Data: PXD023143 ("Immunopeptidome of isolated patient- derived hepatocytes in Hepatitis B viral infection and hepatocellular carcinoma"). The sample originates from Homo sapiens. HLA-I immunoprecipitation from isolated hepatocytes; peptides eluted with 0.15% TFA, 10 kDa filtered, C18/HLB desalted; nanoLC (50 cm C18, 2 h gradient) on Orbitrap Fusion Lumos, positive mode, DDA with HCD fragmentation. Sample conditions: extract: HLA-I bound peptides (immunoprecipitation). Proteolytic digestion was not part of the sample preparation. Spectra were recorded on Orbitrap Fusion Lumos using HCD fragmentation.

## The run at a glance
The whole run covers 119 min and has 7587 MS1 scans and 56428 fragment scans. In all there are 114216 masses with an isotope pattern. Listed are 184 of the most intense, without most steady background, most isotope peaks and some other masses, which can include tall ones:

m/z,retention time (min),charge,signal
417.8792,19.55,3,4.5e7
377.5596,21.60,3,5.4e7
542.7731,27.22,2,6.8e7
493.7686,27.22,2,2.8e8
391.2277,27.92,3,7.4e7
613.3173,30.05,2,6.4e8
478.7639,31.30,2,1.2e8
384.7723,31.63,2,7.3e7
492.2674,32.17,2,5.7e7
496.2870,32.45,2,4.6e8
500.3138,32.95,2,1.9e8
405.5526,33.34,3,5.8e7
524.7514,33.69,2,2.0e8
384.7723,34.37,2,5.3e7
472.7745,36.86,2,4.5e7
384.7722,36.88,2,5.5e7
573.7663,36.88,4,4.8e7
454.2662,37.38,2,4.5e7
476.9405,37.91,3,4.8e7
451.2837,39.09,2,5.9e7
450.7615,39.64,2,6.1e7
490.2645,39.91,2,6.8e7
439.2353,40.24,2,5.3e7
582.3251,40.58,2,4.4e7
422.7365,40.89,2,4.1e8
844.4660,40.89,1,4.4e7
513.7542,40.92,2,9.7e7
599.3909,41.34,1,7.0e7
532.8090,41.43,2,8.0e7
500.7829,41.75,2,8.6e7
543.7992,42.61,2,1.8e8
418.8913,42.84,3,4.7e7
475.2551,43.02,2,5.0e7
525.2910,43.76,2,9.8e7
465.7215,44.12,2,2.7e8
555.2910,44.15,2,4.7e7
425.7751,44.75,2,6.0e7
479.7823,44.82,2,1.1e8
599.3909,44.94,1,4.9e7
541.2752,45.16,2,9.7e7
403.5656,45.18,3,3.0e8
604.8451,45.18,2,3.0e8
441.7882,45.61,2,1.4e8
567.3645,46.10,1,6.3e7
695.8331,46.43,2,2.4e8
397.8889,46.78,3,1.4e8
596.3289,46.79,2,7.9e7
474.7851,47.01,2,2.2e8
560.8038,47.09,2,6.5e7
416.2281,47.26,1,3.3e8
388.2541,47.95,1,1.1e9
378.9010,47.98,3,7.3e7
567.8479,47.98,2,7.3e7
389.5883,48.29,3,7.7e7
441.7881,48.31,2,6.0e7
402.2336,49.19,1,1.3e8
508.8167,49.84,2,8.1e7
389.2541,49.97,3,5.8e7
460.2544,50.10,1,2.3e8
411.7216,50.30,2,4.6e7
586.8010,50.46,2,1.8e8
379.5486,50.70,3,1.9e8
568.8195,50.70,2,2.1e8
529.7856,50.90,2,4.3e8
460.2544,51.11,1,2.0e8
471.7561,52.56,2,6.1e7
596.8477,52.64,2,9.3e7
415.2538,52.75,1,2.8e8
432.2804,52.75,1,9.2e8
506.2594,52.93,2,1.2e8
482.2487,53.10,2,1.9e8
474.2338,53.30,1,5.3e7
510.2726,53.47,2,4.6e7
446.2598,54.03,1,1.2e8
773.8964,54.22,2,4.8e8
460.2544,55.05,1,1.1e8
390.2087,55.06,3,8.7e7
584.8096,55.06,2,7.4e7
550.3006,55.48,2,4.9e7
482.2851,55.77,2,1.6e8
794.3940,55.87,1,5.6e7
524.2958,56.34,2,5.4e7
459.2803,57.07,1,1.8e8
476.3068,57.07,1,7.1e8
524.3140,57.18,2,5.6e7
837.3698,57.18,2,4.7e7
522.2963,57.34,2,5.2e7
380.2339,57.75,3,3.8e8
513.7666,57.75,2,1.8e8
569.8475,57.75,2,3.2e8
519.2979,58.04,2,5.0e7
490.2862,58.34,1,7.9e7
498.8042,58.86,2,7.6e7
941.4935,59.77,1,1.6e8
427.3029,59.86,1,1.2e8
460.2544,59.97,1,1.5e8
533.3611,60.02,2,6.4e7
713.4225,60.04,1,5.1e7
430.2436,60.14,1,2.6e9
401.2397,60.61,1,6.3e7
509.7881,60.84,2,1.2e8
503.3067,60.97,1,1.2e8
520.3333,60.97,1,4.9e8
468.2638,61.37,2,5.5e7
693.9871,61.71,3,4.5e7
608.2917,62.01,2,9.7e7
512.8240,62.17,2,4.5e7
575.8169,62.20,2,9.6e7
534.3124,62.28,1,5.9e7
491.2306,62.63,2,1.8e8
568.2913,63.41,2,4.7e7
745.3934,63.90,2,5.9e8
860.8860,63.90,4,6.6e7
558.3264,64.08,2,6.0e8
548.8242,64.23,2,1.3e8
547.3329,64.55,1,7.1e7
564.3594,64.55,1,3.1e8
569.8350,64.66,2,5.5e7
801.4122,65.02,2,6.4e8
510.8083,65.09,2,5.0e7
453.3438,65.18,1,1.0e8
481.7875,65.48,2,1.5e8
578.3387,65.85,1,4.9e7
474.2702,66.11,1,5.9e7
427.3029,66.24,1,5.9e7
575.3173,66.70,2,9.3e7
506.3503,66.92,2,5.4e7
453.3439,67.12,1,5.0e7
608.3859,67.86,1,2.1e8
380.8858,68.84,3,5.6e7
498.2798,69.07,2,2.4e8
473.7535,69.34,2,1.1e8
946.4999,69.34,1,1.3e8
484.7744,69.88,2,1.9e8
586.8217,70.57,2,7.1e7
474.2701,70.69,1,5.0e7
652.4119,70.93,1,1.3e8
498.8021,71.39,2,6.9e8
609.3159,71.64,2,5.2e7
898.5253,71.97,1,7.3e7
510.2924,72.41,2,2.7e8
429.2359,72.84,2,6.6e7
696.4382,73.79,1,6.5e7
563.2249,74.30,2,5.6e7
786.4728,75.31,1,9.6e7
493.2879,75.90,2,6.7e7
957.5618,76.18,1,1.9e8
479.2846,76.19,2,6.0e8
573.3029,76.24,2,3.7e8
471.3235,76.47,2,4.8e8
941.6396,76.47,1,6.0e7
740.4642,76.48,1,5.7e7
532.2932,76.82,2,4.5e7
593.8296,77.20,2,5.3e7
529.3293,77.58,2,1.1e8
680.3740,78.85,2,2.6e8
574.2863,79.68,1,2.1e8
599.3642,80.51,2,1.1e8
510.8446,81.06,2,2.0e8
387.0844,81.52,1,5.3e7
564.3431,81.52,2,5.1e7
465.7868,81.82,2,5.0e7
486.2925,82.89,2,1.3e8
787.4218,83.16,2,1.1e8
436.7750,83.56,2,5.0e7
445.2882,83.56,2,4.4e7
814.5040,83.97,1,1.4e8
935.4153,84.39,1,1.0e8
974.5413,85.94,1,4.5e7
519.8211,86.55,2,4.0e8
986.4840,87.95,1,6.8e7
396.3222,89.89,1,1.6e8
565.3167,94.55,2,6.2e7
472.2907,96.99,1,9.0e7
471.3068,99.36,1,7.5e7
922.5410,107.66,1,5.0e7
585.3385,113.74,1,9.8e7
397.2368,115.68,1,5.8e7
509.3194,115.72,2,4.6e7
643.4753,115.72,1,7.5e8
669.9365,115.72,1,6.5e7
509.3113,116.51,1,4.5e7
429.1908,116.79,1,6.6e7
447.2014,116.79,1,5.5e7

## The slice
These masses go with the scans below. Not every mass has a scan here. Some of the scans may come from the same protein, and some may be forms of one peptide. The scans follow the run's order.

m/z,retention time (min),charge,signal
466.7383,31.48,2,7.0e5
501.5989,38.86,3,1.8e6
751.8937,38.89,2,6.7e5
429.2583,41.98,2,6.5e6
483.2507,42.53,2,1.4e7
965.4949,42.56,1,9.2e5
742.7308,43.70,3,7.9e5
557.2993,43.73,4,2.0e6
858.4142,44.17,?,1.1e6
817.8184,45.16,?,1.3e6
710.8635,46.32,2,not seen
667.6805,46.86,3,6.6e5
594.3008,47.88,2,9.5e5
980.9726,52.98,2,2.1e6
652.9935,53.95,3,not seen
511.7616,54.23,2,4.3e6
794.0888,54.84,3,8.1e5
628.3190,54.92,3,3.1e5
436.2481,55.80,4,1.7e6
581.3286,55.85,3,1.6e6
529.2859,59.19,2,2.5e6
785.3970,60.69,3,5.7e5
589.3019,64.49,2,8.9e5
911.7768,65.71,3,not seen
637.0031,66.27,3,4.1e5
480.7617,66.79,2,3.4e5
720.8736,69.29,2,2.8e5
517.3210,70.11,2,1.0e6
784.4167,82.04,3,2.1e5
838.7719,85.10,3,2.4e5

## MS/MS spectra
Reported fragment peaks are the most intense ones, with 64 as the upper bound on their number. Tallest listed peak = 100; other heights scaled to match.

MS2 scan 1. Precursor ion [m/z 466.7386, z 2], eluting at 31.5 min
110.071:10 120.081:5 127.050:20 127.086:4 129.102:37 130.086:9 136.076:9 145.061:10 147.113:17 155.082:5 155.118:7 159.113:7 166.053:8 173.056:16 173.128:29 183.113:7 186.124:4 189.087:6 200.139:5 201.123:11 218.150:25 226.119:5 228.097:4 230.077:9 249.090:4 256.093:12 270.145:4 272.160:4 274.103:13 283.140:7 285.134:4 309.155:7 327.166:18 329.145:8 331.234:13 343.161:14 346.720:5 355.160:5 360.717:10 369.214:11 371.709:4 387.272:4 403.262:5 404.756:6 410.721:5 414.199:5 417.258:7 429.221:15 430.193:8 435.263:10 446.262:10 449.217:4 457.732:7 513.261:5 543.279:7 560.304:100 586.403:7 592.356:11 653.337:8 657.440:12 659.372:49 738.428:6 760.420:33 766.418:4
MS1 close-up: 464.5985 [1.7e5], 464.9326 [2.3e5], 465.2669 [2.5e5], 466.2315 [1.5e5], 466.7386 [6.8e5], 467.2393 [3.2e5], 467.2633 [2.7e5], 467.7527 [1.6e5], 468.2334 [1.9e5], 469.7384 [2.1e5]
Fragment assignments: 129.102 is y1-H2O; 130.086 is y1-NH3; 145.061 is a2; 147.113 is y1; 173.056 is b2; 200.139 is y2-H2O; 201.123 is y2-NH3; 218.150 is y2; 230.077 is internal ND; 256.093 is b3-H2O; 274.103 is b3; 329.145 is internal VND; 331.234 is y3; 343.161 is internal NDI; 355.160 is b4-H2O; 371.709 is y7-H2O(2+); 414.199 is internal NDIA; 429.221 is y8-H2O(2+); 430.193 is internal DTVN; 446.262 is y4; 457.732 is p-H2O(2+); 543.279 is y5-NH3; 560.304 is y5; 659.372 is y6; 760.420 is y7
Best candidate: GDTVNDIAK
ID confidence: 0.99
Protein: Immunoglobulin G-binding protein A (spa, P38507, Staphylococcus aureus), a common contaminant

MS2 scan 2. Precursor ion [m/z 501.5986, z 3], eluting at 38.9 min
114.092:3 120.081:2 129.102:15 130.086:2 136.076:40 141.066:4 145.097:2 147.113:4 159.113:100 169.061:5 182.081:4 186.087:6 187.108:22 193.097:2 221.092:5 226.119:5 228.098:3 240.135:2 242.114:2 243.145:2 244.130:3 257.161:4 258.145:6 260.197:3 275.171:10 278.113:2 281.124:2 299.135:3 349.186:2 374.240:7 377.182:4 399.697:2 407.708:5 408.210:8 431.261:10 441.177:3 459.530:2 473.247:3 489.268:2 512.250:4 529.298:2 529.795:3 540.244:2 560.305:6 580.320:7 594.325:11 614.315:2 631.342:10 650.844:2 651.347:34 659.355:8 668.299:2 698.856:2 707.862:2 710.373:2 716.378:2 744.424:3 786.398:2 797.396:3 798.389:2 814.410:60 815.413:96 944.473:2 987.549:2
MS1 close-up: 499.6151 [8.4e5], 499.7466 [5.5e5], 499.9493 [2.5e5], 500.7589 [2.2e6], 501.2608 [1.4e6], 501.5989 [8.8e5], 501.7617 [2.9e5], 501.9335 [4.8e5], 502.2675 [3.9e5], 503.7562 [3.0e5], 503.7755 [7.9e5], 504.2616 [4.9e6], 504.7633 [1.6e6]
Fragment assignments: 114.092 is y1-H2O; 169.061 is b2-NH3; 186.087 is b2; 260.197 is y2; 374.240 is y3; 489.268 is y4; 529.795 is y10(2+); 560.305 is y5; 580.320 is y11(2+); 614.315 is y6-NH3; 631.342 is y6; 650.844 is y13-NH3(2+); 659.355 is y13(2+); 707.862 is y14-NH3(2+); 716.378 is y14(2+); 744.424 is y7; 987.549 is y9
Best candidate: ANGTTADKIAADNKL
ID confidence: 0.90
Protein: Immunoglobulin G-binding protein A (spa, P38507, Staphylococcus aureus), a common contaminant
Another precursor seems to contribute: SVYGYGVQK [z=2] - 147.113 is y1; 187.108 is b2; 275.171 is y2; 431.261 is y4; 594.325 is y5; 651.347 is y6; 814.410 is y7

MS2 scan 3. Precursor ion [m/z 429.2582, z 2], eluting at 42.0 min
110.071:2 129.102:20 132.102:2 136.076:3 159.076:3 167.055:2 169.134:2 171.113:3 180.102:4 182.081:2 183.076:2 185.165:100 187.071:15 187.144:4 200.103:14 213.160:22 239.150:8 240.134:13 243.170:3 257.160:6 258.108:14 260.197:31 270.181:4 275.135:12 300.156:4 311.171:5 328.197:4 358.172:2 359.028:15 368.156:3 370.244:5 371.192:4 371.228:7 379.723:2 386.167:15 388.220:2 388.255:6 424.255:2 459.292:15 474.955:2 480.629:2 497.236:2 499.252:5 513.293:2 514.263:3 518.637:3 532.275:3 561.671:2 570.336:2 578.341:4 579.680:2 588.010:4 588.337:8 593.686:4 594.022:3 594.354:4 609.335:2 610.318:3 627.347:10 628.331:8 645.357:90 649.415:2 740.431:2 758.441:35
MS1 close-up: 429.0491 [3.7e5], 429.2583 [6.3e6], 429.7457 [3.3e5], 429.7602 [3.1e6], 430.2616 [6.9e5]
Fragment assignments: 132.102 is y1; 159.076 is internal GE-CO; 171.113 is internal LG; 185.165 is a2; 187.071 is internal GE; 200.103 is internal AQ; 213.160 is b2; 243.170 is y2-NH3; 257.160 is internal QK; 258.108 is internal GEA; 260.197 is y2; 270.181 is b3; 300.156 is internal LGE; 328.197 is internal AQK; 370.244 is y3-H2O; 371.192 is internal LGEA; 371.228 is y3-NH3; 379.723 is y7(2+); 386.167 is internal GEAQ; 388.255 is y3; 459.292 is y4; 588.337 is y5; 627.347 is y6-H2O; 628.331 is y6-NH3; 645.357 is y6; 740.431 is y7-H2O; 758.441 is y7
Best candidate: VLGEAQKL
ID confidence: 0.99
Protein: Immunoglobulin G-binding protein A (spa, P38507, Staphylococcus aureus), a common contaminant

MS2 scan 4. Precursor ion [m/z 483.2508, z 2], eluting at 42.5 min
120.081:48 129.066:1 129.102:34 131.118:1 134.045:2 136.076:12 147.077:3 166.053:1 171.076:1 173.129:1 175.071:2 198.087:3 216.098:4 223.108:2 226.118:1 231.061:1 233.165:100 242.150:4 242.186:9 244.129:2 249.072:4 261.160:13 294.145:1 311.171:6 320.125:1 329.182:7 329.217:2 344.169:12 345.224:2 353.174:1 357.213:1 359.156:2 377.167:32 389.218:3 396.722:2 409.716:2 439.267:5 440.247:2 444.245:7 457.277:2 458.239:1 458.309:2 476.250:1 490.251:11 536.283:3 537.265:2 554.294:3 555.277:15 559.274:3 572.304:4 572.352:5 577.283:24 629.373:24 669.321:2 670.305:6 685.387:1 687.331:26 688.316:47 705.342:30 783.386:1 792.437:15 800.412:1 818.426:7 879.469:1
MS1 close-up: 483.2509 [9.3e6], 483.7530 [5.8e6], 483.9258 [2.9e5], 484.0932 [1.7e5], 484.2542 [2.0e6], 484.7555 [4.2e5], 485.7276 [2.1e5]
Fragment assignments: 120.081 is imm. F; 134.045 is y1; 198.087 is internal QS-H2O; 216.098 is internal QS; 231.061 is y2-H2O; 233.165 is a2; 242.150 is internal IQ; 242.186 is internal LK; 244.129 is internal KD; 249.072 is y2; 261.160 is b2; 311.171 is internal IQS-H2O; 329.182 is internal IQS; 329.217 is internal SLK; 344.169 is y6-H2O(2+); 353.174 is y6(2+); 357.213 is internal LKD; 359.156 is y3-H2O; 377.167 is y3; 389.218 is b3; 409.716 is y7(2+); 444.245 is internal SLKD; 457.277 is internal QSLK; 458.239 is b4-H2O; 476.250 is b4; 490.251 is y4; 559.274 is y5-H2O; 572.304 is b5-NH3; 577.283 is y5; 687.331 is y6-H2O; 688.316 is y6-NH3; 705.342 is y6; 800.412 is y7-H2O; 818.426 is y7
Best candidate: FIQSLKDD
ID confidence: 0.99
Protein: Immunoglobulin G-binding protein A (spa, P38507, Staphylococcus aureus), a common contaminant

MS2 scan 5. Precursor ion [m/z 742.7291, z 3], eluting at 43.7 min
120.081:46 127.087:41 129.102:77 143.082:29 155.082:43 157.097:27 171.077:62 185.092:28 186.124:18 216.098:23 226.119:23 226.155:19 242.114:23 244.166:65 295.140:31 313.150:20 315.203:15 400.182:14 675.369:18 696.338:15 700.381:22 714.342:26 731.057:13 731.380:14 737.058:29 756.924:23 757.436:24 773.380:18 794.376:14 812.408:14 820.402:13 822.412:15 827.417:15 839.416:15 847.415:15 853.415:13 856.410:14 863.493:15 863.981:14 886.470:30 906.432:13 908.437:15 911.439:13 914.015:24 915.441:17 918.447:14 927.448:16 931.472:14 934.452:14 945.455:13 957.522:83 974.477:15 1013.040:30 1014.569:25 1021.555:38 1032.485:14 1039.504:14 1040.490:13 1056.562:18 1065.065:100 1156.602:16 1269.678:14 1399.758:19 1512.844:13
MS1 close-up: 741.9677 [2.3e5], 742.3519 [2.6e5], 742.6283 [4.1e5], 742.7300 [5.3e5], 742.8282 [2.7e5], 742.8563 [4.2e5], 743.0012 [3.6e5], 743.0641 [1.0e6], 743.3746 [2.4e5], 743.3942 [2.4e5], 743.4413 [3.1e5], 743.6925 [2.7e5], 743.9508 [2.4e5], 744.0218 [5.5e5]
Fragment assignments: 129.102 is y1-H2O; 157.097 is a2; 185.092 is b2; 216.098 is internal SQ; 226.155 is y2-H2O; 244.166 is y2; 295.140 is b3-H2O; 313.150 is b3; 315.203 is y3; 400.182 is b4; 696.338 is b7-H2O; 700.381 is y13(2+); 714.342 is b7; 737.058 is p-NH3(3+); 756.924 is y14(2+); 773.380 is y7; 827.417 is b8; 886.470 is y8; 914.015 is y17(2+); 957.522 is y18(2+); 1013.040 is y19-NH3(2+); 1014.569 is y9; 1021.555 is y19(2+); 1056.562 is y20-NH3(2+); 1065.065 is y20(2+); 1399.758 is y13; 1512.844 is y14
Best candidate: PSQSTNVLGEAKKLNESQAPK
ID confidence: 0.99
Protein: Immunoglobulin G-binding protein A (spa, P38507, Staphylococcus aureus), a common contaminant

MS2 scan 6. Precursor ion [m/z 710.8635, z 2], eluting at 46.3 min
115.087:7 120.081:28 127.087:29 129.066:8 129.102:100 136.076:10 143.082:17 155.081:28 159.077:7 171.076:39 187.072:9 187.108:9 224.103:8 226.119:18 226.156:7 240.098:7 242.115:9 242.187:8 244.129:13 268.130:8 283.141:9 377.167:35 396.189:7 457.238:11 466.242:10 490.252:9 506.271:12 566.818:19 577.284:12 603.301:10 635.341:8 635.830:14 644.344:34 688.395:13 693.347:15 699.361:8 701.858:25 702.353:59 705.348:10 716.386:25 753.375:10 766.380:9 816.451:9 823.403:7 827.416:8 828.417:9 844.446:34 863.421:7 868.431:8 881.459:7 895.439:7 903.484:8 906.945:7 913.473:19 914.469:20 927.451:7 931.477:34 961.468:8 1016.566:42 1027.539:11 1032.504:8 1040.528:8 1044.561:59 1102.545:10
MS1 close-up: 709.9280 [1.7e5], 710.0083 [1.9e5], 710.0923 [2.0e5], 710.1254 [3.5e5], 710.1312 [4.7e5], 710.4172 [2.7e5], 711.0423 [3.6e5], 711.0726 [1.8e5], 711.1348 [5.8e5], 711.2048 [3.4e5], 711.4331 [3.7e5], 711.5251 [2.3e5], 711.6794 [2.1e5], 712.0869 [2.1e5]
Compared with scan 4, the neutral mass is about 455.23 Da heavier. Recurring here: scan 4's y3, y4, y5 and y6. Shifted by that mass: scan 4's b2 to 716.386 (b6 here), b3 to 844.446 (b7 here), b4 to 931.477 (b8 here).
Fragment assignments: 120.081 is imm. F; 242.187 is internal LK; 244.129 is internal KD; 377.167 is y3; 457.238 is b8-H2O(2+); 466.242 is b8(2+); 490.252 is y4; 577.284 is y5; 603.301 is b5; 635.341 is b11-H2O(2+); 635.830 is b11-NH3(2+); 644.344 is b11(2+); 688.395 is a6; 699.361 is b6-NH3; 701.858 is p-H2O(2+); 702.353 is p-NH3(2+); 705.348 is y6; 716.386 is b6; 816.451 is a7; 827.416 is b7-NH3; 844.446 is b7; 903.484 is a8; 913.473 is b8-H2O; 914.469 is b8-H2O iso1; 931.477 is b8; 1016.566 is a9; 1027.539 is b9-NH3; 1044.561 is b9
Best candidate: QRNGFIQSLKDD
ID confidence: 0.99
Protein: Immunoglobulin G-binding protein A (spa, P38507, Staphylococcus aureus), a common contaminant

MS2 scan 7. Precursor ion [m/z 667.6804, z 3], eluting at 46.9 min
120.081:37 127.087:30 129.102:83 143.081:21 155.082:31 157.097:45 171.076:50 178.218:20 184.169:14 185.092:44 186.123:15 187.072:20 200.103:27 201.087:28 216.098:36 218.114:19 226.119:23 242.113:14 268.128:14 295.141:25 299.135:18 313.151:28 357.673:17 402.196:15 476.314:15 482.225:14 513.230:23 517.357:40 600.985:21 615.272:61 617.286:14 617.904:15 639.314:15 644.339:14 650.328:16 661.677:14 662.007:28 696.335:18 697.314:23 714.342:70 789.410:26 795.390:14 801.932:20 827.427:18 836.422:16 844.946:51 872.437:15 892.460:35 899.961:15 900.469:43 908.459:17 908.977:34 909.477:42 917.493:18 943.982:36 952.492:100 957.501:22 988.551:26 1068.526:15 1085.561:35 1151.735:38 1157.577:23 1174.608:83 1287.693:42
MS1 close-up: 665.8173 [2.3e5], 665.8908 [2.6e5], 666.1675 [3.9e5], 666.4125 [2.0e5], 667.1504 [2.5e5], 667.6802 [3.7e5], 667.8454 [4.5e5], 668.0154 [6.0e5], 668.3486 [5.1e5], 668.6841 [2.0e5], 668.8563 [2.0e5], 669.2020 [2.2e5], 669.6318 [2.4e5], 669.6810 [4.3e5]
Compared with scan 5, the neutral mass is about 225.15 Da lighter. Shared peaks include scan 5's b2, b3, b7 and b8. Moved by the same mass, divided by the ion's charge: that scan's y9 to 789.410 (y7 here), y13 to 1174.608 (y11 here), y14 to 1287.693 (y12 here), y18(2+) to 844.946 (y16(2+) here), y19(2+) to 908.977 (y17(2+) here).
Fragment assignments: 157.097 is a2; 185.092 is b2; 187.072 is internal GE; 200.103 is y2-H2O; 201.087 is y2-NH3; 216.098 is internal SQ; 218.114 is y2; 295.141 is b3-H2O; 313.151 is b3; 402.196 is internal STNV; 615.272 is b6; 661.677 is p-H2O(3+); 662.007 is p-NH3(3+); 696.335 is b7-H2O; 697.314 is b7-NH3; 714.342 is b7; 789.410 is y7; 827.427 is b8; 844.946 is y16(2+); 892.460 is b17(2+); 899.961 is y17-H2O(2+); 908.977 is y17(2+); 909.477 is y17(2+) iso1; 943.982 is y18-NH3(2+); 952.492 is y18(2+); 988.551 is y9; 1157.577 is y11-NH3; 1174.608 is y11; 1287.693 is y12
Best candidate: PSQSTNVLGEAKKLNESQA
ID confidence: 0.99
Protein: Immunoglobulin G-binding protein A (spa, P38507, Staphylococcus aureus), a common contaminant

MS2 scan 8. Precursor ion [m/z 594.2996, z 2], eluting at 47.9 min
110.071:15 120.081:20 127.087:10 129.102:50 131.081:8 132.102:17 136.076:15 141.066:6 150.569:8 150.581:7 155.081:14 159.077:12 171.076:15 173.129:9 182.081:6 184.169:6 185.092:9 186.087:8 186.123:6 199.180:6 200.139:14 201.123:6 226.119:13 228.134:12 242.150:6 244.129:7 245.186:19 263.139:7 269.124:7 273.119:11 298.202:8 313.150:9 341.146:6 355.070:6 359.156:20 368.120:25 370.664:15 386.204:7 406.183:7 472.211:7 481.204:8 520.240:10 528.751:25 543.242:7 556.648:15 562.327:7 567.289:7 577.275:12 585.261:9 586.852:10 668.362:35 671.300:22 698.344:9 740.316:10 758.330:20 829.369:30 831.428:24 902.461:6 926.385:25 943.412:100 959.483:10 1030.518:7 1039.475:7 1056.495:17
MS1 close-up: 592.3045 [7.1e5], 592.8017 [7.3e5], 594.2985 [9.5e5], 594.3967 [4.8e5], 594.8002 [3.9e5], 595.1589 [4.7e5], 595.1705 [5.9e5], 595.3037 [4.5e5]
Fragment assignments: 131.081 is internal SA-CO; 132.102 is y1; 141.066 is internal SA-H2O; 159.077 is internal SA; 185.092 is internal PS; 186.087 is internal AN; 200.139 is internal NL-CO; 226.119 is b2-H2O; 228.134 is internal NL; 244.129 is b2; 245.186 is y2; 273.119 is internal SAN; 313.150 is internal PSQ; 341.146 is b3-H2O; 359.156 is b3; 370.664 is b7-H2O(2+); 386.204 is internal SANL; 406.183 is b8-H2O(2+); 472.211 is b9(2+); 520.240 is b10-NH3(2+); 528.751 is b10(2+); 543.242 is b5; 585.261 is internal PSQSAN; 671.300 is b6; 740.316 is b7-H2O; 758.330 is b7; 829.369 is b8; 926.385 is b9-NH3; 943.412 is b9; 1039.475 is b10-NH3; 1056.495 is b10
Best candidate: KDDPSQSANLL
ID confidence: 0.99
Protein: Immunoglobulin G-binding protein A (spa, P38507, Staphylococcus aureus), a common contaminant

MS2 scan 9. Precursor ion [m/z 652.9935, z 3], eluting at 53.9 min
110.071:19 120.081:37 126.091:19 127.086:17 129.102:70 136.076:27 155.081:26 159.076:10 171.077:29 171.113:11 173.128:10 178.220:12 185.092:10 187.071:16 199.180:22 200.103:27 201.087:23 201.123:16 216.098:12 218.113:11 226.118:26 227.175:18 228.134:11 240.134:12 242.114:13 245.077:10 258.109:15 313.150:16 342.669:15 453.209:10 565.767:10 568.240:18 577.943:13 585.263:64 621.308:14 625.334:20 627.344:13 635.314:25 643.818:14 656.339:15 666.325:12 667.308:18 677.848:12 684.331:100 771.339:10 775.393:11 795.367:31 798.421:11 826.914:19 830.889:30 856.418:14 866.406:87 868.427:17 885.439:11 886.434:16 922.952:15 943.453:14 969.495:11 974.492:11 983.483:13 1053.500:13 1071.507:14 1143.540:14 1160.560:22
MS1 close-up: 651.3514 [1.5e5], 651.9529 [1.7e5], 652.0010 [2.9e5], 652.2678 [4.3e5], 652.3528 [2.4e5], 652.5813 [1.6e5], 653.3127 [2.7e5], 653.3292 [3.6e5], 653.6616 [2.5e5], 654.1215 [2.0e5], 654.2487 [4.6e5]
Fragment assignments: 185.092 is b2; 200.103 is y2-H2O; 201.087 is y2-NH3; 218.113 is y2; 258.109 is internal GEA; 313.150 is b3; 453.209 is b5-H2O; 568.240 is b6-NH3; 585.263 is b6; 656.339 is a7; 666.325 is b7-H2O; 667.308 is b7-NH3; 677.848 is y13-H2O(2+); 684.331 is b7; 775.393 is y7; 826.914 is b16(2+); 885.439 is y8-H2O; 886.434 is y8-NH3; 974.492 is y9; 983.483 is b10; 1143.540 is y11-NH3; 1160.560 is y11
Best candidate: PSQSANVLGEAQKLNDSQA
ID confidence: 0.99
Protein: Immunoglobulin G-binding protein A (spa, P38507, Staphylococcus aureus), a common contaminant

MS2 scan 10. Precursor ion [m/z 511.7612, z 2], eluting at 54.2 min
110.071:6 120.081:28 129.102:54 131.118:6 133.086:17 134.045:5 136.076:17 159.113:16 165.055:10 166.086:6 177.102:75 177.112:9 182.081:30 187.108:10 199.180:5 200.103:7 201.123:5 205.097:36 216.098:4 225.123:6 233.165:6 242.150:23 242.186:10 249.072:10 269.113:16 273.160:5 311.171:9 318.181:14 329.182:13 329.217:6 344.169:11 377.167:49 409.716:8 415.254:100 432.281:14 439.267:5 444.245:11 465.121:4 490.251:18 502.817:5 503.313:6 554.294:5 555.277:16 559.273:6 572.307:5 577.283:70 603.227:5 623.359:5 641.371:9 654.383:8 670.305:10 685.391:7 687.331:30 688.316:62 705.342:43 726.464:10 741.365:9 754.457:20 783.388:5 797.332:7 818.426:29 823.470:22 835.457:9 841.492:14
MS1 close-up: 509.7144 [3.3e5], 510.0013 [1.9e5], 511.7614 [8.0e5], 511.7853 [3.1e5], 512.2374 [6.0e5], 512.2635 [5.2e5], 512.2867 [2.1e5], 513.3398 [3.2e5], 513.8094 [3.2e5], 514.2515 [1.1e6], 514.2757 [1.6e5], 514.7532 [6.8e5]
Relative to scan 4, the neutral mass is about 57.02 Da heavier. Shared peaks include that scan's y1, y2, y3, y4, y5, y6, y7 and y7(2+). Moved by the same mass: that scan's b2 to 318.181 (b3 here).
Fragment assignments: 120.081 is imm. F; 134.045 is y1; 177.102 is a2; 201.123 is internal SL; 205.097 is b2; 216.098 is internal QS; 242.150 is internal IQ; 242.186 is internal LK; 249.072 is y2; 311.171 is internal IQS-H2O; 318.181 is b3; 329.182 is internal IQS; 329.217 is internal SLK; 344.169 is y6-H2O(2+); 377.167 is y3; 409.716 is y7(2+); 444.245 is internal SLKD; 490.251 is y4; 559.273 is y5-H2O; 577.283 is y5; 687.331 is y6-H2O; 688.316 is y6-NH3; 705.342 is y6; 818.426 is y7
Best candidate: GFIQSLKDD
ID confidence: 0.99
Protein: Immunoglobulin G-binding protein A (spa, P38507, Staphylococcus aureus), a common contaminant

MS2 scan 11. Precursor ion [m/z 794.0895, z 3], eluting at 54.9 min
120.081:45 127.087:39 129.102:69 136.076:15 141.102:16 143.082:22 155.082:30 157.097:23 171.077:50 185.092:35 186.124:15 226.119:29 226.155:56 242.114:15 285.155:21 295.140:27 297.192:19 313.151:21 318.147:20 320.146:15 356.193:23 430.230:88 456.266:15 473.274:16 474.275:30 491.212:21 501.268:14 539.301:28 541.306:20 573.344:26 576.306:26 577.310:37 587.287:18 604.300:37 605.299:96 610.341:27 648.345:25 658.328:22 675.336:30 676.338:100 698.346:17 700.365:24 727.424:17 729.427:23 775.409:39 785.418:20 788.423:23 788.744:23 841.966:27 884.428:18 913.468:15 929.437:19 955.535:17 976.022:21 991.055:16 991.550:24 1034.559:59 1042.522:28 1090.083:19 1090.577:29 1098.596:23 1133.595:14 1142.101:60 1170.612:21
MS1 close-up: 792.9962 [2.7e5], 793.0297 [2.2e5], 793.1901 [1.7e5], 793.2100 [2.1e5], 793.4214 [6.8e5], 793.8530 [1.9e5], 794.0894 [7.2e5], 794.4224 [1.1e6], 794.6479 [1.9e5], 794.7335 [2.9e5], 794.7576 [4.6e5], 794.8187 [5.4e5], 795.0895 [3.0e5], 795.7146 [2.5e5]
Fragment assignments: 157.097 is a2; 185.092 is b2; 285.155 is a3; 295.140 is b3-H2O; 297.192 is internal APK; 313.151 is b3; 430.230 is y4; 501.268 is y5; 698.346 is b7; 700.365 is y7; 785.418 is y15(2+); 788.423 is p-NH3(3+); 841.966 is y16(2+); 929.437 is y9; 955.535 is y18(2+); 976.022 is b19(2+); 991.055 is y19(2+); 991.550 is y19(2+) iso1; 1034.559 is y20(2+); 1042.522 is y10; 1090.083 is y21-NH3(2+); 1090.577 is y21-NH3(2+) iso1; 1098.596 is y21(2+); 1133.595 is y22-NH3(2+); 1142.101 is y22(2+); 1170.612 is y11
Best candidate: PSQSANLLAEAKKLNDAQAPKAD
ID confidence: 0.99
Protein: Immunoglobulin G-binding protein A (spa, P38507, Staphylococcus aureus), a common contaminant

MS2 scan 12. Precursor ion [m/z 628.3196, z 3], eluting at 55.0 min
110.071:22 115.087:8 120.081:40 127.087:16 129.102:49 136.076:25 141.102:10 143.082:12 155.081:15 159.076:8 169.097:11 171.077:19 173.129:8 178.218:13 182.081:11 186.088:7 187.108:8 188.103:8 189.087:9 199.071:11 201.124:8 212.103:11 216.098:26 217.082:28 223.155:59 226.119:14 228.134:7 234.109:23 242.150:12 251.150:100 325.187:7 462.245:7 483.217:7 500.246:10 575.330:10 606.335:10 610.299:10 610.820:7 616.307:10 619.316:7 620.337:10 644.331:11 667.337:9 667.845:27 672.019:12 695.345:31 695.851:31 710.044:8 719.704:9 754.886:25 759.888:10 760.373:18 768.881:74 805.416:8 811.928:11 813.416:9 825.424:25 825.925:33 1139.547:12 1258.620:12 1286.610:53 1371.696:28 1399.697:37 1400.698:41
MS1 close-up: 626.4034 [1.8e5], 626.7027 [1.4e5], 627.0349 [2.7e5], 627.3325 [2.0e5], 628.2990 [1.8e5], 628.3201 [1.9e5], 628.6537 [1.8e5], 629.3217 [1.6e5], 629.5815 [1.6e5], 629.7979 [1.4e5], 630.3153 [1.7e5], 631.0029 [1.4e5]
Fragment assignments: 110.071 is imm. H; 120.081 is imm. F; 212.103 is internal PN; 216.098 is y2-H2O; 217.082 is y2-NH3; 223.155 is a2; 228.134 is internal NL; 234.109 is y2; 242.150 is internal IQ; 251.150 is b2; 325.187 is internal LPN; 462.245 is b4; 575.330 is b5; 695.345 is b12(2+); 695.851 is b12(2+) iso1; 760.373 is b13-NH3(2+); 768.881 is b13(2+); 805.416 is b7; 825.424 is b14(2+); 825.925 is b14(2+) iso1
Best candidate: HLPNLTEEQRNGFIQS
ID confidence: 0.90
Protein: Immunoglobulin G-binding protein A (spa, P38507, Staphylococcus aureus), a common contaminant

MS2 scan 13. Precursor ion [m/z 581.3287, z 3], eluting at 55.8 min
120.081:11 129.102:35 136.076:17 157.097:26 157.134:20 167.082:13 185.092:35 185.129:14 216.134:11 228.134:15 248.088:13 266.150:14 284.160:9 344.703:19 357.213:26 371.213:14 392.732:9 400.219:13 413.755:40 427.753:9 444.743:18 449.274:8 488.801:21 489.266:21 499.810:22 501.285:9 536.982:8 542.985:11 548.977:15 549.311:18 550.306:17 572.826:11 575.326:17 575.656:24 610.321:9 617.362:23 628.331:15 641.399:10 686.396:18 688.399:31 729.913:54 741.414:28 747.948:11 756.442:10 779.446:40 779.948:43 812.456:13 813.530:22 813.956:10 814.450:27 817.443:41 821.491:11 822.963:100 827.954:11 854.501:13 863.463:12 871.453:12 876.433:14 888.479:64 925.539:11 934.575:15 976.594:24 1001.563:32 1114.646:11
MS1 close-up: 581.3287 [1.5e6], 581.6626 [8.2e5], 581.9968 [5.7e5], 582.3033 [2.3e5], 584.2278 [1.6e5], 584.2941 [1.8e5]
Fragment assignments: 157.097 is a2; 157.134 is internal LA-CO; 167.082 is b2-H2O; 185.092 is b2; 185.129 is internal LA; 216.134 is internal SK; 228.134 is internal LN; 248.088 is y2; 266.150 is b3-H2O; 284.160 is b3; 344.703 is y6(2+); 371.213 is b7(2+); 400.219 is y7-H2O(2+); 427.753 is b8(2+); 444.743 is y8(2+); 489.266 is y4; 501.285 is y9(2+); 548.977 is y15(3+); 549.311 is y10-NH3(2+); 575.326 is p-H2O(3+); 575.656 is p-NH3(3+); 610.321 is b6-H2O; 617.362 is y5; 628.331 is b6; 686.396 is y12(2+); 688.399 is y6; 729.913 is y13(2+); 741.414 is b7; 747.948 is b14(2+); 779.446 is y14(2+); 779.948 is y14(2+) iso1; 813.956 is y15-H2O(2+); 814.450 is y15-NH3(2+); 817.443 is y7; 822.963 is y15(2+); 854.501 is b8; 871.453 is y8-NH3; 888.479 is y8; 925.539 is b9; 1001.563 is y9; 1114.646 is y10
Best candidate: PSVSKEILAEAKKLND
ID confidence: 0.99
Protein: Immunoglobulin G-binding protein A (spa, P38507, Staphylococcus aureus), a common contaminant

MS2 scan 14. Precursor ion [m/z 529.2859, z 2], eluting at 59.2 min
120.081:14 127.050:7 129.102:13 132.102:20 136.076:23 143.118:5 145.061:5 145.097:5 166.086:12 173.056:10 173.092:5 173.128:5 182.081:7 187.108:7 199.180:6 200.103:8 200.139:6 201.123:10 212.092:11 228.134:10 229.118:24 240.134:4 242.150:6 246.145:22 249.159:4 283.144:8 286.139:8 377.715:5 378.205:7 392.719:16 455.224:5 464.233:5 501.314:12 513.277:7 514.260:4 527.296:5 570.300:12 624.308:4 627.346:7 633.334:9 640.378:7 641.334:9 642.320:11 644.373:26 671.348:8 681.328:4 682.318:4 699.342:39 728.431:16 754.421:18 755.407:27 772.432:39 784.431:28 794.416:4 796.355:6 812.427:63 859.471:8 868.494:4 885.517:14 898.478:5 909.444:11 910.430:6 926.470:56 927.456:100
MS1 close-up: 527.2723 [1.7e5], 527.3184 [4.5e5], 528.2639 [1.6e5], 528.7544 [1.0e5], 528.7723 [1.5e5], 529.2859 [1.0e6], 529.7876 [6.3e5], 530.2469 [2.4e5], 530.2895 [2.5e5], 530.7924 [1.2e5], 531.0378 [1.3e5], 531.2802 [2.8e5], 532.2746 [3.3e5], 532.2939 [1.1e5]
Fragment assignments: 132.102 is y1; 145.061 is a2; 173.056 is b2; 228.134 is y2-H2O; 229.118 is y2-NH3; 242.150 is internal LQ; 246.145 is y2; 286.139 is b3; 377.715 is y6-H2O(2+); 378.205 is y6-NH3(2+); 455.224 is b8-NH3(2+); 513.277 is internal DLQR; 527.296 is internal LQRE; 570.300 is b5; 627.346 is y5-NH3; 644.373 is y5; 671.348 is a6; 681.328 is b6-H2O; 682.318 is b6-NH3; 699.342 is b6; 754.421 is y6-H2O; 755.407 is y6-NH3; 772.432 is y6; 784.431 is a7; 794.416 is b7-H2O; 812.427 is b7; 868.494 is y7-NH3; 885.517 is y7; 898.478 is a8; 909.444 is b8-NH3; 926.470 is b8
Best candidate: GDLQRELNL
ID confidence: 0.99
Protein: DNA polymerase delta catalytic subunit (POLD1, P28340)

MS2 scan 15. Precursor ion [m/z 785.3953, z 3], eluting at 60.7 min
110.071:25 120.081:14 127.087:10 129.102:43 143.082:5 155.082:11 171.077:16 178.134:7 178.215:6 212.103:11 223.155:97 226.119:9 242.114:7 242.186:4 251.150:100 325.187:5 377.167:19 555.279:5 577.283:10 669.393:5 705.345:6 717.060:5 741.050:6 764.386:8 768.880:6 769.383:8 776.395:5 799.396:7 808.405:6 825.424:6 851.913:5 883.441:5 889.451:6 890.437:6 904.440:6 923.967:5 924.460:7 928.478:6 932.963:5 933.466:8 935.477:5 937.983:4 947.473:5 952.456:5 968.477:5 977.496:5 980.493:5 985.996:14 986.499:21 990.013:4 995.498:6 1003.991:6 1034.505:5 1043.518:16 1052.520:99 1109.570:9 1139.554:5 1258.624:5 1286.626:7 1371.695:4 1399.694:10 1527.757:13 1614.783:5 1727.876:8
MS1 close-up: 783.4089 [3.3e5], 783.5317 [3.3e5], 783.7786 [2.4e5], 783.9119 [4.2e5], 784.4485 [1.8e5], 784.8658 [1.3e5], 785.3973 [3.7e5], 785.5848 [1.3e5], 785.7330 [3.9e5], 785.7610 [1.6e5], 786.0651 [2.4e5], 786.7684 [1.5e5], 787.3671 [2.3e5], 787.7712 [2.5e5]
Relative to scan 12, this peptide measures about 471.23 Da heavier. Recurring here: that scan's b2, b13(2+) and b14(2+). Shifted by that mass: that scan's y2 to 705.345 (y6 here).
Fragment assignments: 110.071 is imm. H; 120.081 is imm. F; 212.103 is internal PN; 223.155 is a2; 242.186 is internal LK; 251.150 is b2; 325.187 is internal LPN; 377.167 is y3; 555.279 is internal PNLTE; 577.283 is y5; 705.345 is y6; 768.880 is b13(2+); 769.383 is b13(2+) iso1; 825.424 is b14(2+); 889.451 is b15(2+); 890.437 is y15(2+); 923.967 is b16-H2O(2+); 924.460 is b16-NH3(2+); 932.963 is b16(2+); 933.466 is b16(2+) iso1; 1003.991 is y17(2+); 1043.518 is y18-H2O(2+); 1052.520 is y18(2+)
Best candidate: HLPNLTEEQRNGFIQSLKDD
ID confidence: 0.90
Protein: Immunoglobulin G-binding protein A (spa, P38507, Staphylococcus aureus), a common contaminant

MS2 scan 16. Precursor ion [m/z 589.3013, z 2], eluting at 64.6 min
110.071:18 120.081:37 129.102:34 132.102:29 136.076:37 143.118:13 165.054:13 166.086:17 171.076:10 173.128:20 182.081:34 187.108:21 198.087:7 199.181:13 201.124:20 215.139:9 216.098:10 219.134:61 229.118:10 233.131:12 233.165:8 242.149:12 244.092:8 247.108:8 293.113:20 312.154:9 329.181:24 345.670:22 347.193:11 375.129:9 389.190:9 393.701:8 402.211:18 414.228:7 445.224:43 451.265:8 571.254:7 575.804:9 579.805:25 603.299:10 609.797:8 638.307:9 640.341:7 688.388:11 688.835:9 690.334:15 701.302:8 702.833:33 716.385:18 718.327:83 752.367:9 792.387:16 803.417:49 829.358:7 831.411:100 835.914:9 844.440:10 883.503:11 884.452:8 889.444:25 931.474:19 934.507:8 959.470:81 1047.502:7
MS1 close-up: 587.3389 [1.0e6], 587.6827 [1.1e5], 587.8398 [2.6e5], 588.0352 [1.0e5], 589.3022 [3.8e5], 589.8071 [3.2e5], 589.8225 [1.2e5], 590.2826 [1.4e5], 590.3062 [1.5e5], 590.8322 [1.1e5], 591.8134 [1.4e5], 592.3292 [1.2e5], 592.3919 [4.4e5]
Fragment assignments: 120.081 is imm. F; 132.102 is y1; 201.124 is y2-H2O; 216.098 is a2; 219.134 is y2; 244.092 is b2; 329.181 is y3-H2O; 347.193 is y3; 571.254 is b5; 690.334 is a6; 701.302 is b6-NH3; 718.327 is b6; 803.417 is a7; 831.411 is b7; 931.474 is a8; 934.507 is y8; 959.470 is b8
Best candidate: DQRNGFIQSL
ID confidence: 0.99
Protein: Immunoglobulin G-binding protein A (spa, P38507, Staphylococcus aureus), a common contaminant

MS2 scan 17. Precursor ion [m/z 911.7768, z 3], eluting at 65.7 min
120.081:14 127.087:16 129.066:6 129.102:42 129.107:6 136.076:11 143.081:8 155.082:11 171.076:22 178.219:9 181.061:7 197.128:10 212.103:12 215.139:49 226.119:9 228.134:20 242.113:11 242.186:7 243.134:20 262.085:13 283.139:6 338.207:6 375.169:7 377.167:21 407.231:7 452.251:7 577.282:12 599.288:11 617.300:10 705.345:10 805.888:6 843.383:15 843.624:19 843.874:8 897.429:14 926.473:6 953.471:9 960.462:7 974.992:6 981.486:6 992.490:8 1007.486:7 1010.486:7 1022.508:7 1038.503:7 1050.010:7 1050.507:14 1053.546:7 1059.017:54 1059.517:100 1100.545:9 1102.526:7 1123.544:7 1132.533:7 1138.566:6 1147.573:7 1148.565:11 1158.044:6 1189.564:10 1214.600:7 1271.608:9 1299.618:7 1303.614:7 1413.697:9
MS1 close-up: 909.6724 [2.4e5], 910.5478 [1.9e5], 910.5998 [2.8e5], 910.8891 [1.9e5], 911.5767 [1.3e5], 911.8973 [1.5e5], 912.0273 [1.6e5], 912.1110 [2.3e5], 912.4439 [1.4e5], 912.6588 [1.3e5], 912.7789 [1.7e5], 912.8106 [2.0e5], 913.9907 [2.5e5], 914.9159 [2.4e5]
Against scan 6, this peptide measures about 1312.60 Da heavier. Shared peaks include scan 6's y3, y5 and y6.
Fragment assignments: 120.081 is imm. F; 215.139 is a2; 243.134 is b2; 338.207 is b3-H2O; 375.169 is internal LNM(ox); 377.167 is y3; 452.251 is b4-H2O; 577.282 is y5; 599.288 is b5-H2O; 617.300 is b5; 705.345 is y6; 953.471 is y16(2+); 1010.486 is y17(2+); 1022.508 is y9; 1038.503 is b9-NH3; 1050.010 is y18-H2O(2+); 1050.507 is y18-NH3(2+); 1059.017 is y18(2+); 1059.517 is y18(2+) iso1; 1123.544 is y19-H2O(2+); 1132.533 is y19(2+); 1189.564 is y20(2+)
Best candidate: EILNM(ox)PNLNEEQRNGFIQSLKDD
ID confidence: 0.90
Protein: Immunoglobulin G-binding protein A (spa, P38507, Staphylococcus aureus), a common contaminant

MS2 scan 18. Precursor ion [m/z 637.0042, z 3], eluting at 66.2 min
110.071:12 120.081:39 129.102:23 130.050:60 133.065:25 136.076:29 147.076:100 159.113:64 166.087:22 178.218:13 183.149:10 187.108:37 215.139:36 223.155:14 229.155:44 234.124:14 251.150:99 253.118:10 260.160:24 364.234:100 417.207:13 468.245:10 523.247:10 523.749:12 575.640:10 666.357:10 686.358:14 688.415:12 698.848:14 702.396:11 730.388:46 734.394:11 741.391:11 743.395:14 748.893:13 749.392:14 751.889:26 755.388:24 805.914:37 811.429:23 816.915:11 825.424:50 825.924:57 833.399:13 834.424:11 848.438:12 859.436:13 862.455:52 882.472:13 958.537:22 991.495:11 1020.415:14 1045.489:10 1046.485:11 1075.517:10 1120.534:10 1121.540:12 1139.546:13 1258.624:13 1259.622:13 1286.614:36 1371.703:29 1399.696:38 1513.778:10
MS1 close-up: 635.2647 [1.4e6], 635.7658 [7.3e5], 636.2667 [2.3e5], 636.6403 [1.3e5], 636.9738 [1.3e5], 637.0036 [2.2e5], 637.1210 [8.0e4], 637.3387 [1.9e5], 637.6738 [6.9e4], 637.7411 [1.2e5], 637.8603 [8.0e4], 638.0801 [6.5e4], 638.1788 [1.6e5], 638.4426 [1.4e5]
Fragment assignments: 110.071 is imm. H; 120.081 is imm. F; 130.050 is y1-NH3; 147.076 is y1; 215.139 is internal LT; 223.155 is a2; 251.150 is b2; 260.160 is y2; 364.234 is b3; 666.357 is b11(2+); 688.415 is b6; 734.394 is y6; 751.889 is b13(2+); 816.915 is b14-NH3(2+); 825.424 is b14(2+); 825.924 is b14(2+) iso1; 862.455 is y7; 991.495 is y8; 1120.534 is y9; 1121.540 is y9 iso1
Best candidate: LHLPNLTEEQRNGFIQ
ID confidence: 0.99
Protein: Immunoglobulin G-binding protein A (spa, P38507, Staphylococcus aureus), a common contaminant

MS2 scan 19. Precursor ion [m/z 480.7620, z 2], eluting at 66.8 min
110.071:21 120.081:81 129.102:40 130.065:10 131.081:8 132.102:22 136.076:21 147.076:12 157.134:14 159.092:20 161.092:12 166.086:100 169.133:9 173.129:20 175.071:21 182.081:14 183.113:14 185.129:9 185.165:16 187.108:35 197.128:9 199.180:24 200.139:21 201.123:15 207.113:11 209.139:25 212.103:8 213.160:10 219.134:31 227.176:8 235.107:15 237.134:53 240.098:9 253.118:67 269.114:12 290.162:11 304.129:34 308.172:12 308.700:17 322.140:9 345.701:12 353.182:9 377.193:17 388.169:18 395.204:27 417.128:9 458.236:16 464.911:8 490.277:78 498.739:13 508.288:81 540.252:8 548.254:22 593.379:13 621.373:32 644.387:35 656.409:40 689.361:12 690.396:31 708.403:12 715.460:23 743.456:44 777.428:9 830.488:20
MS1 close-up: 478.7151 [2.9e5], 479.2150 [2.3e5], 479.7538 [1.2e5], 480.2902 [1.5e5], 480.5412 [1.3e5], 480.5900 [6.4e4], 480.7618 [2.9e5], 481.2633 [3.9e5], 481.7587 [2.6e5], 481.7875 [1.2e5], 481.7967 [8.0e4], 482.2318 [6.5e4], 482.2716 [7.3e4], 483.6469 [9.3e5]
Fragment assignments: 110.071 is imm. H; 120.081 is imm. F; 147.076 is internal SS-CO; 166.086 is y1; 173.129 is internal SI-CO; 175.071 is internal SS; 183.113 is internal SI-H2O; 199.180 is internal II-CO; 201.123 is internal SI; 209.139 is a2; 227.176 is internal II; 235.107 is y2-H2O; 237.134 is b2; 253.118 is y2; 290.162 is b3-H2O; 308.172 is b3; 322.140 is y3-H2O; 345.701 is b7-H2O(2+); 377.193 is b4-H2O; 395.204 is b4; 490.277 is b5-H2O; 508.288 is b5; 593.379 is a6; 621.373 is b6; 690.396 is b7-H2O; 708.403 is b7; 777.428 is b8-H2O
Best candidate: HVASIISSF
ID confidence: 0.99
Protein: Serine hydrolase-like protein 2 (SERHL2, Q9H4I8)

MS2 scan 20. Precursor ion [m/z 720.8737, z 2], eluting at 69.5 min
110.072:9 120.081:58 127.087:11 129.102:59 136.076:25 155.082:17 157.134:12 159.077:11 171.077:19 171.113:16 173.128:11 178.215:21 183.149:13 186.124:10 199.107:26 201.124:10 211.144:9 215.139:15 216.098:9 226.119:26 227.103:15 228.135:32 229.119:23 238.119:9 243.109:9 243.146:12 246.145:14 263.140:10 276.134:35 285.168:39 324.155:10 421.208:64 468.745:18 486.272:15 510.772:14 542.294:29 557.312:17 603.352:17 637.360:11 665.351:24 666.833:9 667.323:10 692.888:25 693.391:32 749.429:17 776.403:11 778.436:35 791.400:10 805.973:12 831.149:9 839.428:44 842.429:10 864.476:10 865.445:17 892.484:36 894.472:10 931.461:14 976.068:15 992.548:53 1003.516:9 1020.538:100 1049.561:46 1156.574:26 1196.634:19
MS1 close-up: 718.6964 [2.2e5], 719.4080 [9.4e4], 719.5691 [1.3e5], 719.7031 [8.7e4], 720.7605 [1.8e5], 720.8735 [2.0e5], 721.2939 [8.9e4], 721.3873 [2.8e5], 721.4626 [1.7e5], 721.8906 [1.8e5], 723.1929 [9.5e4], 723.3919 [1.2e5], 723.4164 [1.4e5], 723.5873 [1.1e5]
Fragment assignments: 120.081 is imm. F; 285.168 is b2; 324.155 is y3; 421.208 is y4; 510.772 is b8(2+); 637.360 is a5; 665.351 is b5; 778.436 is b6; 892.484 is b7; 992.548 is a8; 1003.516 is b8-NH3; 1020.538 is b8; 1156.574 is y10
Best candidate: RQPPWLNQPTGF
ID confidence: 0.99
Protein: LIM domain only protein 7 (LMO7, Q8WWI1)

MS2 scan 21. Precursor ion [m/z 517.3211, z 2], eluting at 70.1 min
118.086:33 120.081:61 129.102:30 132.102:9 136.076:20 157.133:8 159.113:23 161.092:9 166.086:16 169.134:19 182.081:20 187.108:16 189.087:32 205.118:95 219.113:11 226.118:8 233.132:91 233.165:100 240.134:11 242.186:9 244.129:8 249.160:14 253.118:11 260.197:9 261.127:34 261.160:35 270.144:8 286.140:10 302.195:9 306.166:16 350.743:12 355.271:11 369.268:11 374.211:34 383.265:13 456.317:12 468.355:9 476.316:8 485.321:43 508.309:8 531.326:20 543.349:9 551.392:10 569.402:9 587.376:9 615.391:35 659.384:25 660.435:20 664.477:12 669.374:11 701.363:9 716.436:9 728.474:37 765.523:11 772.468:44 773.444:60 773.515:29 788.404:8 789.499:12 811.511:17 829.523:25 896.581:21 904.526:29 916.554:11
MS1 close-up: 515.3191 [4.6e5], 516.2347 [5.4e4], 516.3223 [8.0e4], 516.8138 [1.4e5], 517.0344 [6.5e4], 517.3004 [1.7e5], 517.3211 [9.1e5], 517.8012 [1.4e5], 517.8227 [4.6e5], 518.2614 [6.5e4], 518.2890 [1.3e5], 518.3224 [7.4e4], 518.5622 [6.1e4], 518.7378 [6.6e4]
Fragment assignments: 118.086 is y1; 187.108 is y2-H2O; 205.118 is y2; 233.132 is a2; 261.127 is b2; 306.166 is y3; 355.271 is internal IIK; 374.211 is b3; 456.317 is internal KLIT; 468.355 is internal IIKL; 485.321 is p-CH4SO(2+); 551.392 is b5-CH4SO; 615.391 is b5; 660.435 is y6; 664.477 is b6-CH4SO; 728.474 is b6; 765.523 is b7-CH4SO; 773.515 is y7; 811.511 is b7-H2O; 829.523 is b7; 916.554 is b8
Best candidate: M(ox)IIKLITSV
ID confidence: 0.99
Protein: Glycogen phosphorylase, liver form (PYGL, P06737)

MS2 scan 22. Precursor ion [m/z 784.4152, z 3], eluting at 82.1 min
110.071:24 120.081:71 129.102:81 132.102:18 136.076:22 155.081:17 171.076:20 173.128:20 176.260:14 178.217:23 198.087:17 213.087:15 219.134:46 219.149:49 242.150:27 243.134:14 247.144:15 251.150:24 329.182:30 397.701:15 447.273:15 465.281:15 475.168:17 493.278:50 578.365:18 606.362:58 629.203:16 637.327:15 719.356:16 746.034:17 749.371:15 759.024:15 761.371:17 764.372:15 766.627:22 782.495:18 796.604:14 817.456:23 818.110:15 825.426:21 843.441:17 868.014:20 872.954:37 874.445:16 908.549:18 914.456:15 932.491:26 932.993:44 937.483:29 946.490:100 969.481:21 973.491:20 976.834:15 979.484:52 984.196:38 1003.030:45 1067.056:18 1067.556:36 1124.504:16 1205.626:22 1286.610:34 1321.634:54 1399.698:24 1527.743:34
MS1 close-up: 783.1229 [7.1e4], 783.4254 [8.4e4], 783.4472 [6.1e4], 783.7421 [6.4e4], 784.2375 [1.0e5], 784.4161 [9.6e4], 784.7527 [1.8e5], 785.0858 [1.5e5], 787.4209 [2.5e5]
Fragment assignments: 110.071 is imm. H; 120.081 is imm. F; 132.102 is y1; 219.134 is y2; 243.134 is b2; 247.144 is b4(2+); 329.182 is y3-H2O; 465.281 is a4; 493.278 is b4; 578.365 is a5; 606.362 is b5; 817.456 is b7; 872.954 is b15(2+); 937.483 is b16-H2O(2+); 946.490 is b16(2+); 1003.030 is b17(2+); 1067.056 is b18(2+); 1067.556 is b18(2+) iso1
Best candidate: EILHLPNLTEEQRNGFIQSL
ID confidence: 0.90
Protein: Immunoglobulin G-binding protein A (spa, P38507, Staphylococcus aureus), a common contaminant

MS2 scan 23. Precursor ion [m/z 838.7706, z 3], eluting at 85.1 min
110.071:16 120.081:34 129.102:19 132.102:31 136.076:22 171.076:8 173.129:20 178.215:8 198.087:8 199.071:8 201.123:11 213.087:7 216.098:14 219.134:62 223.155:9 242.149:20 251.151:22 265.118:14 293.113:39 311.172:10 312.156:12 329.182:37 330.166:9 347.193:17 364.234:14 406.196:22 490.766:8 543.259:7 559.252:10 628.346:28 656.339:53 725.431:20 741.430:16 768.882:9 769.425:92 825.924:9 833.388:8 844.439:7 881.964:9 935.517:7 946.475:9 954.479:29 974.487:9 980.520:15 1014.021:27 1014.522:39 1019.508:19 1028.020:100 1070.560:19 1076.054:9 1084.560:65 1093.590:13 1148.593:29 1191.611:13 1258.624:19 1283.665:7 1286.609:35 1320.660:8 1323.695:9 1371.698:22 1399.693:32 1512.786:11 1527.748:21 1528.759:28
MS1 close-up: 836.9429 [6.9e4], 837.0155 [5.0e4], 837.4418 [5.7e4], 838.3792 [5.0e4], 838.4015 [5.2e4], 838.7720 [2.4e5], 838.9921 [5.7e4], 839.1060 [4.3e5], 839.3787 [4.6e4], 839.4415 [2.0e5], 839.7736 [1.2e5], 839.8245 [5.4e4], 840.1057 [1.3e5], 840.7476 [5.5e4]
Compared with scan 22, the neutral mass is about 163.07 Da heavier. Shared peaks include that scan's y1 and y2. Moved by the same mass, divided by the ion's charge: scan 22's b2 to 406.196 (b3 here), b4 to 656.339 (b5 here), b5 to 769.425 (b6 here), b7 to 980.520 (b8 here), b15(2+) to 954.479 (b16(2+) here).
Fragment assignments: 110.071 is imm. H; 120.081 is imm. F; 132.102 is y1; 136.076 is imm. Y; 198.087 is internal QS-H2O; 201.123 is y2-H2O; 216.098 is internal QS; 219.134 is y2; 223.155 is internal LH-CO; 242.149 is internal IQ; 251.151 is internal LH; 265.118 is a2; 293.113 is b2; 329.182 is y3-H2O; 330.166 is y3-NH3; 347.193 is y3; 364.234 is internal ILH; 406.196 is b3; 490.766 is b8(2+); 628.346 is a5; 656.339 is b5; 741.430 is a6; 769.425 is b6; 954.479 is b16(2+); 980.520 is b8; 1019.508 is b17-NH3(2+); 1028.020 is b17(2+); 1076.054 is b18-NH3(2+); 1084.560 is b18(2+); 1148.593 is b19(2+); 1191.611 is y10; 1320.660 is y11; 1323.695 is b11
Best candidate: YEILHLPNLTEEQRNGFIQSL
ID confidence: 0.99
Protein: Immunoglobulin G-binding protein A (spa, P38507, Staphylococcus aureus), a common contaminant

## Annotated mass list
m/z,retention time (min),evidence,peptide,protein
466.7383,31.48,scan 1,GDTVNDIAK,"spa of Staphylococcus aureus, a contaminant"
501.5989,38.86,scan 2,ANGTTADKIAADNKL,"spa of Staphylococcus aureus, a contaminant"
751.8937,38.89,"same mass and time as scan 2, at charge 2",ANGTTADKIAADNKL,"spa of Staphylococcus aureus, a contaminant"
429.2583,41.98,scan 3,VLGEAQKL,"spa of Staphylococcus aureus, a contaminant"
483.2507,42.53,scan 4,FIQSLKDD,"spa of Staphylococcus aureus, a contaminant"
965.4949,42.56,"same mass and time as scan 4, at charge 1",FIQSLKDD,"spa of Staphylococcus aureus, a contaminant"
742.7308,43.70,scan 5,PSQSTNVLGEAKKLNESQAPK,"spa of Staphylococcus aureus, a contaminant"
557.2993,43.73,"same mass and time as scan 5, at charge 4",PSQSTNVLGEAKKLNESQAPK,"spa of Staphylococcus aureus, a contaminant"
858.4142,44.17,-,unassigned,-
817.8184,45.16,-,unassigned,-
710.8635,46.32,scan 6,QRNGFIQSLKDD,"spa of Staphylococcus aureus, a contaminant"
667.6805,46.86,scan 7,PSQSTNVLGEAKKLNESQA,"spa of Staphylococcus aureus, a contaminant"
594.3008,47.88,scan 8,KDDPSQSANLL,"spa of Staphylococcus aureus, a contaminant"
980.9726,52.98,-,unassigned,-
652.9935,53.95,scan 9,PSQSANVLGEAQKLNDSQA,"spa of Staphylococcus aureus, a contaminant"
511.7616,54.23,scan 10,GFIQSLKDD,"spa of Staphylococcus aureus, a contaminant"
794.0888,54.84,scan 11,PSQSANLLAEAKKLNDAQAPKAD,"spa of Staphylococcus aureus, a contaminant"
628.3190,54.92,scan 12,HLPNLTEEQRNGFIQS,"spa of Staphylococcus aureus, a contaminant"
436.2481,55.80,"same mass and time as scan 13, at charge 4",PSVSKEILAEAKKLND,"spa of Staphylococcus aureus, a contaminant"
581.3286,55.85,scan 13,PSVSKEILAEAKKLND,"spa of Staphylococcus aureus, a contaminant"
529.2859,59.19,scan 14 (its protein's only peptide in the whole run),GDLQRELNL,POLD1 (rests on one peptide)
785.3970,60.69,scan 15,HLPNLTEEQRNGFIQSLKDD,"spa of Staphylococcus aureus, a contaminant"
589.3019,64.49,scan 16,DQRNGFIQSL,"spa of Staphylococcus aureus, a contaminant"
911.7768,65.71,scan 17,EILNM(ox)PNLNEEQRNGFIQSLKDD,"spa of Staphylococcus aureus, a contaminant"
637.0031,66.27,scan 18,LHLPNLTEEQRNGFIQ,"spa of Staphylococcus aureus, a contaminant"
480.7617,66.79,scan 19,HVASIISSF,SERHL2
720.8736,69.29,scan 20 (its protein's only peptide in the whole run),RQPPWLNQPTGF,LMO7 (rests on one peptide)
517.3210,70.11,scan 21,M(ox)IIKLITSV,PYGL
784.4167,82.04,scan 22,EILHLPNLTEEQRNGFIQSL,"spa of Staphylococcus aureus, a contaminant"
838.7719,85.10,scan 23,YEILHLPNLTEEQRNGFIQSL,"spa of Staphylococcus aureus, a contaminant"

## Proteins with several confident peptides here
- Scans 1, 2, 3, 4, 5, 6, 7, 8, 9, 10, 11, 12, 13, 15, 16, 17, 18, 22 and 23: 19 peptides of Immunoglobulin G-binding protein A (spa, P38507, Staphylococcus aureus), a common contaminant. These scans cover residues 59-90, 110-153, 188-198, 249-271, 283-322 and 420-443 of its 508 residues.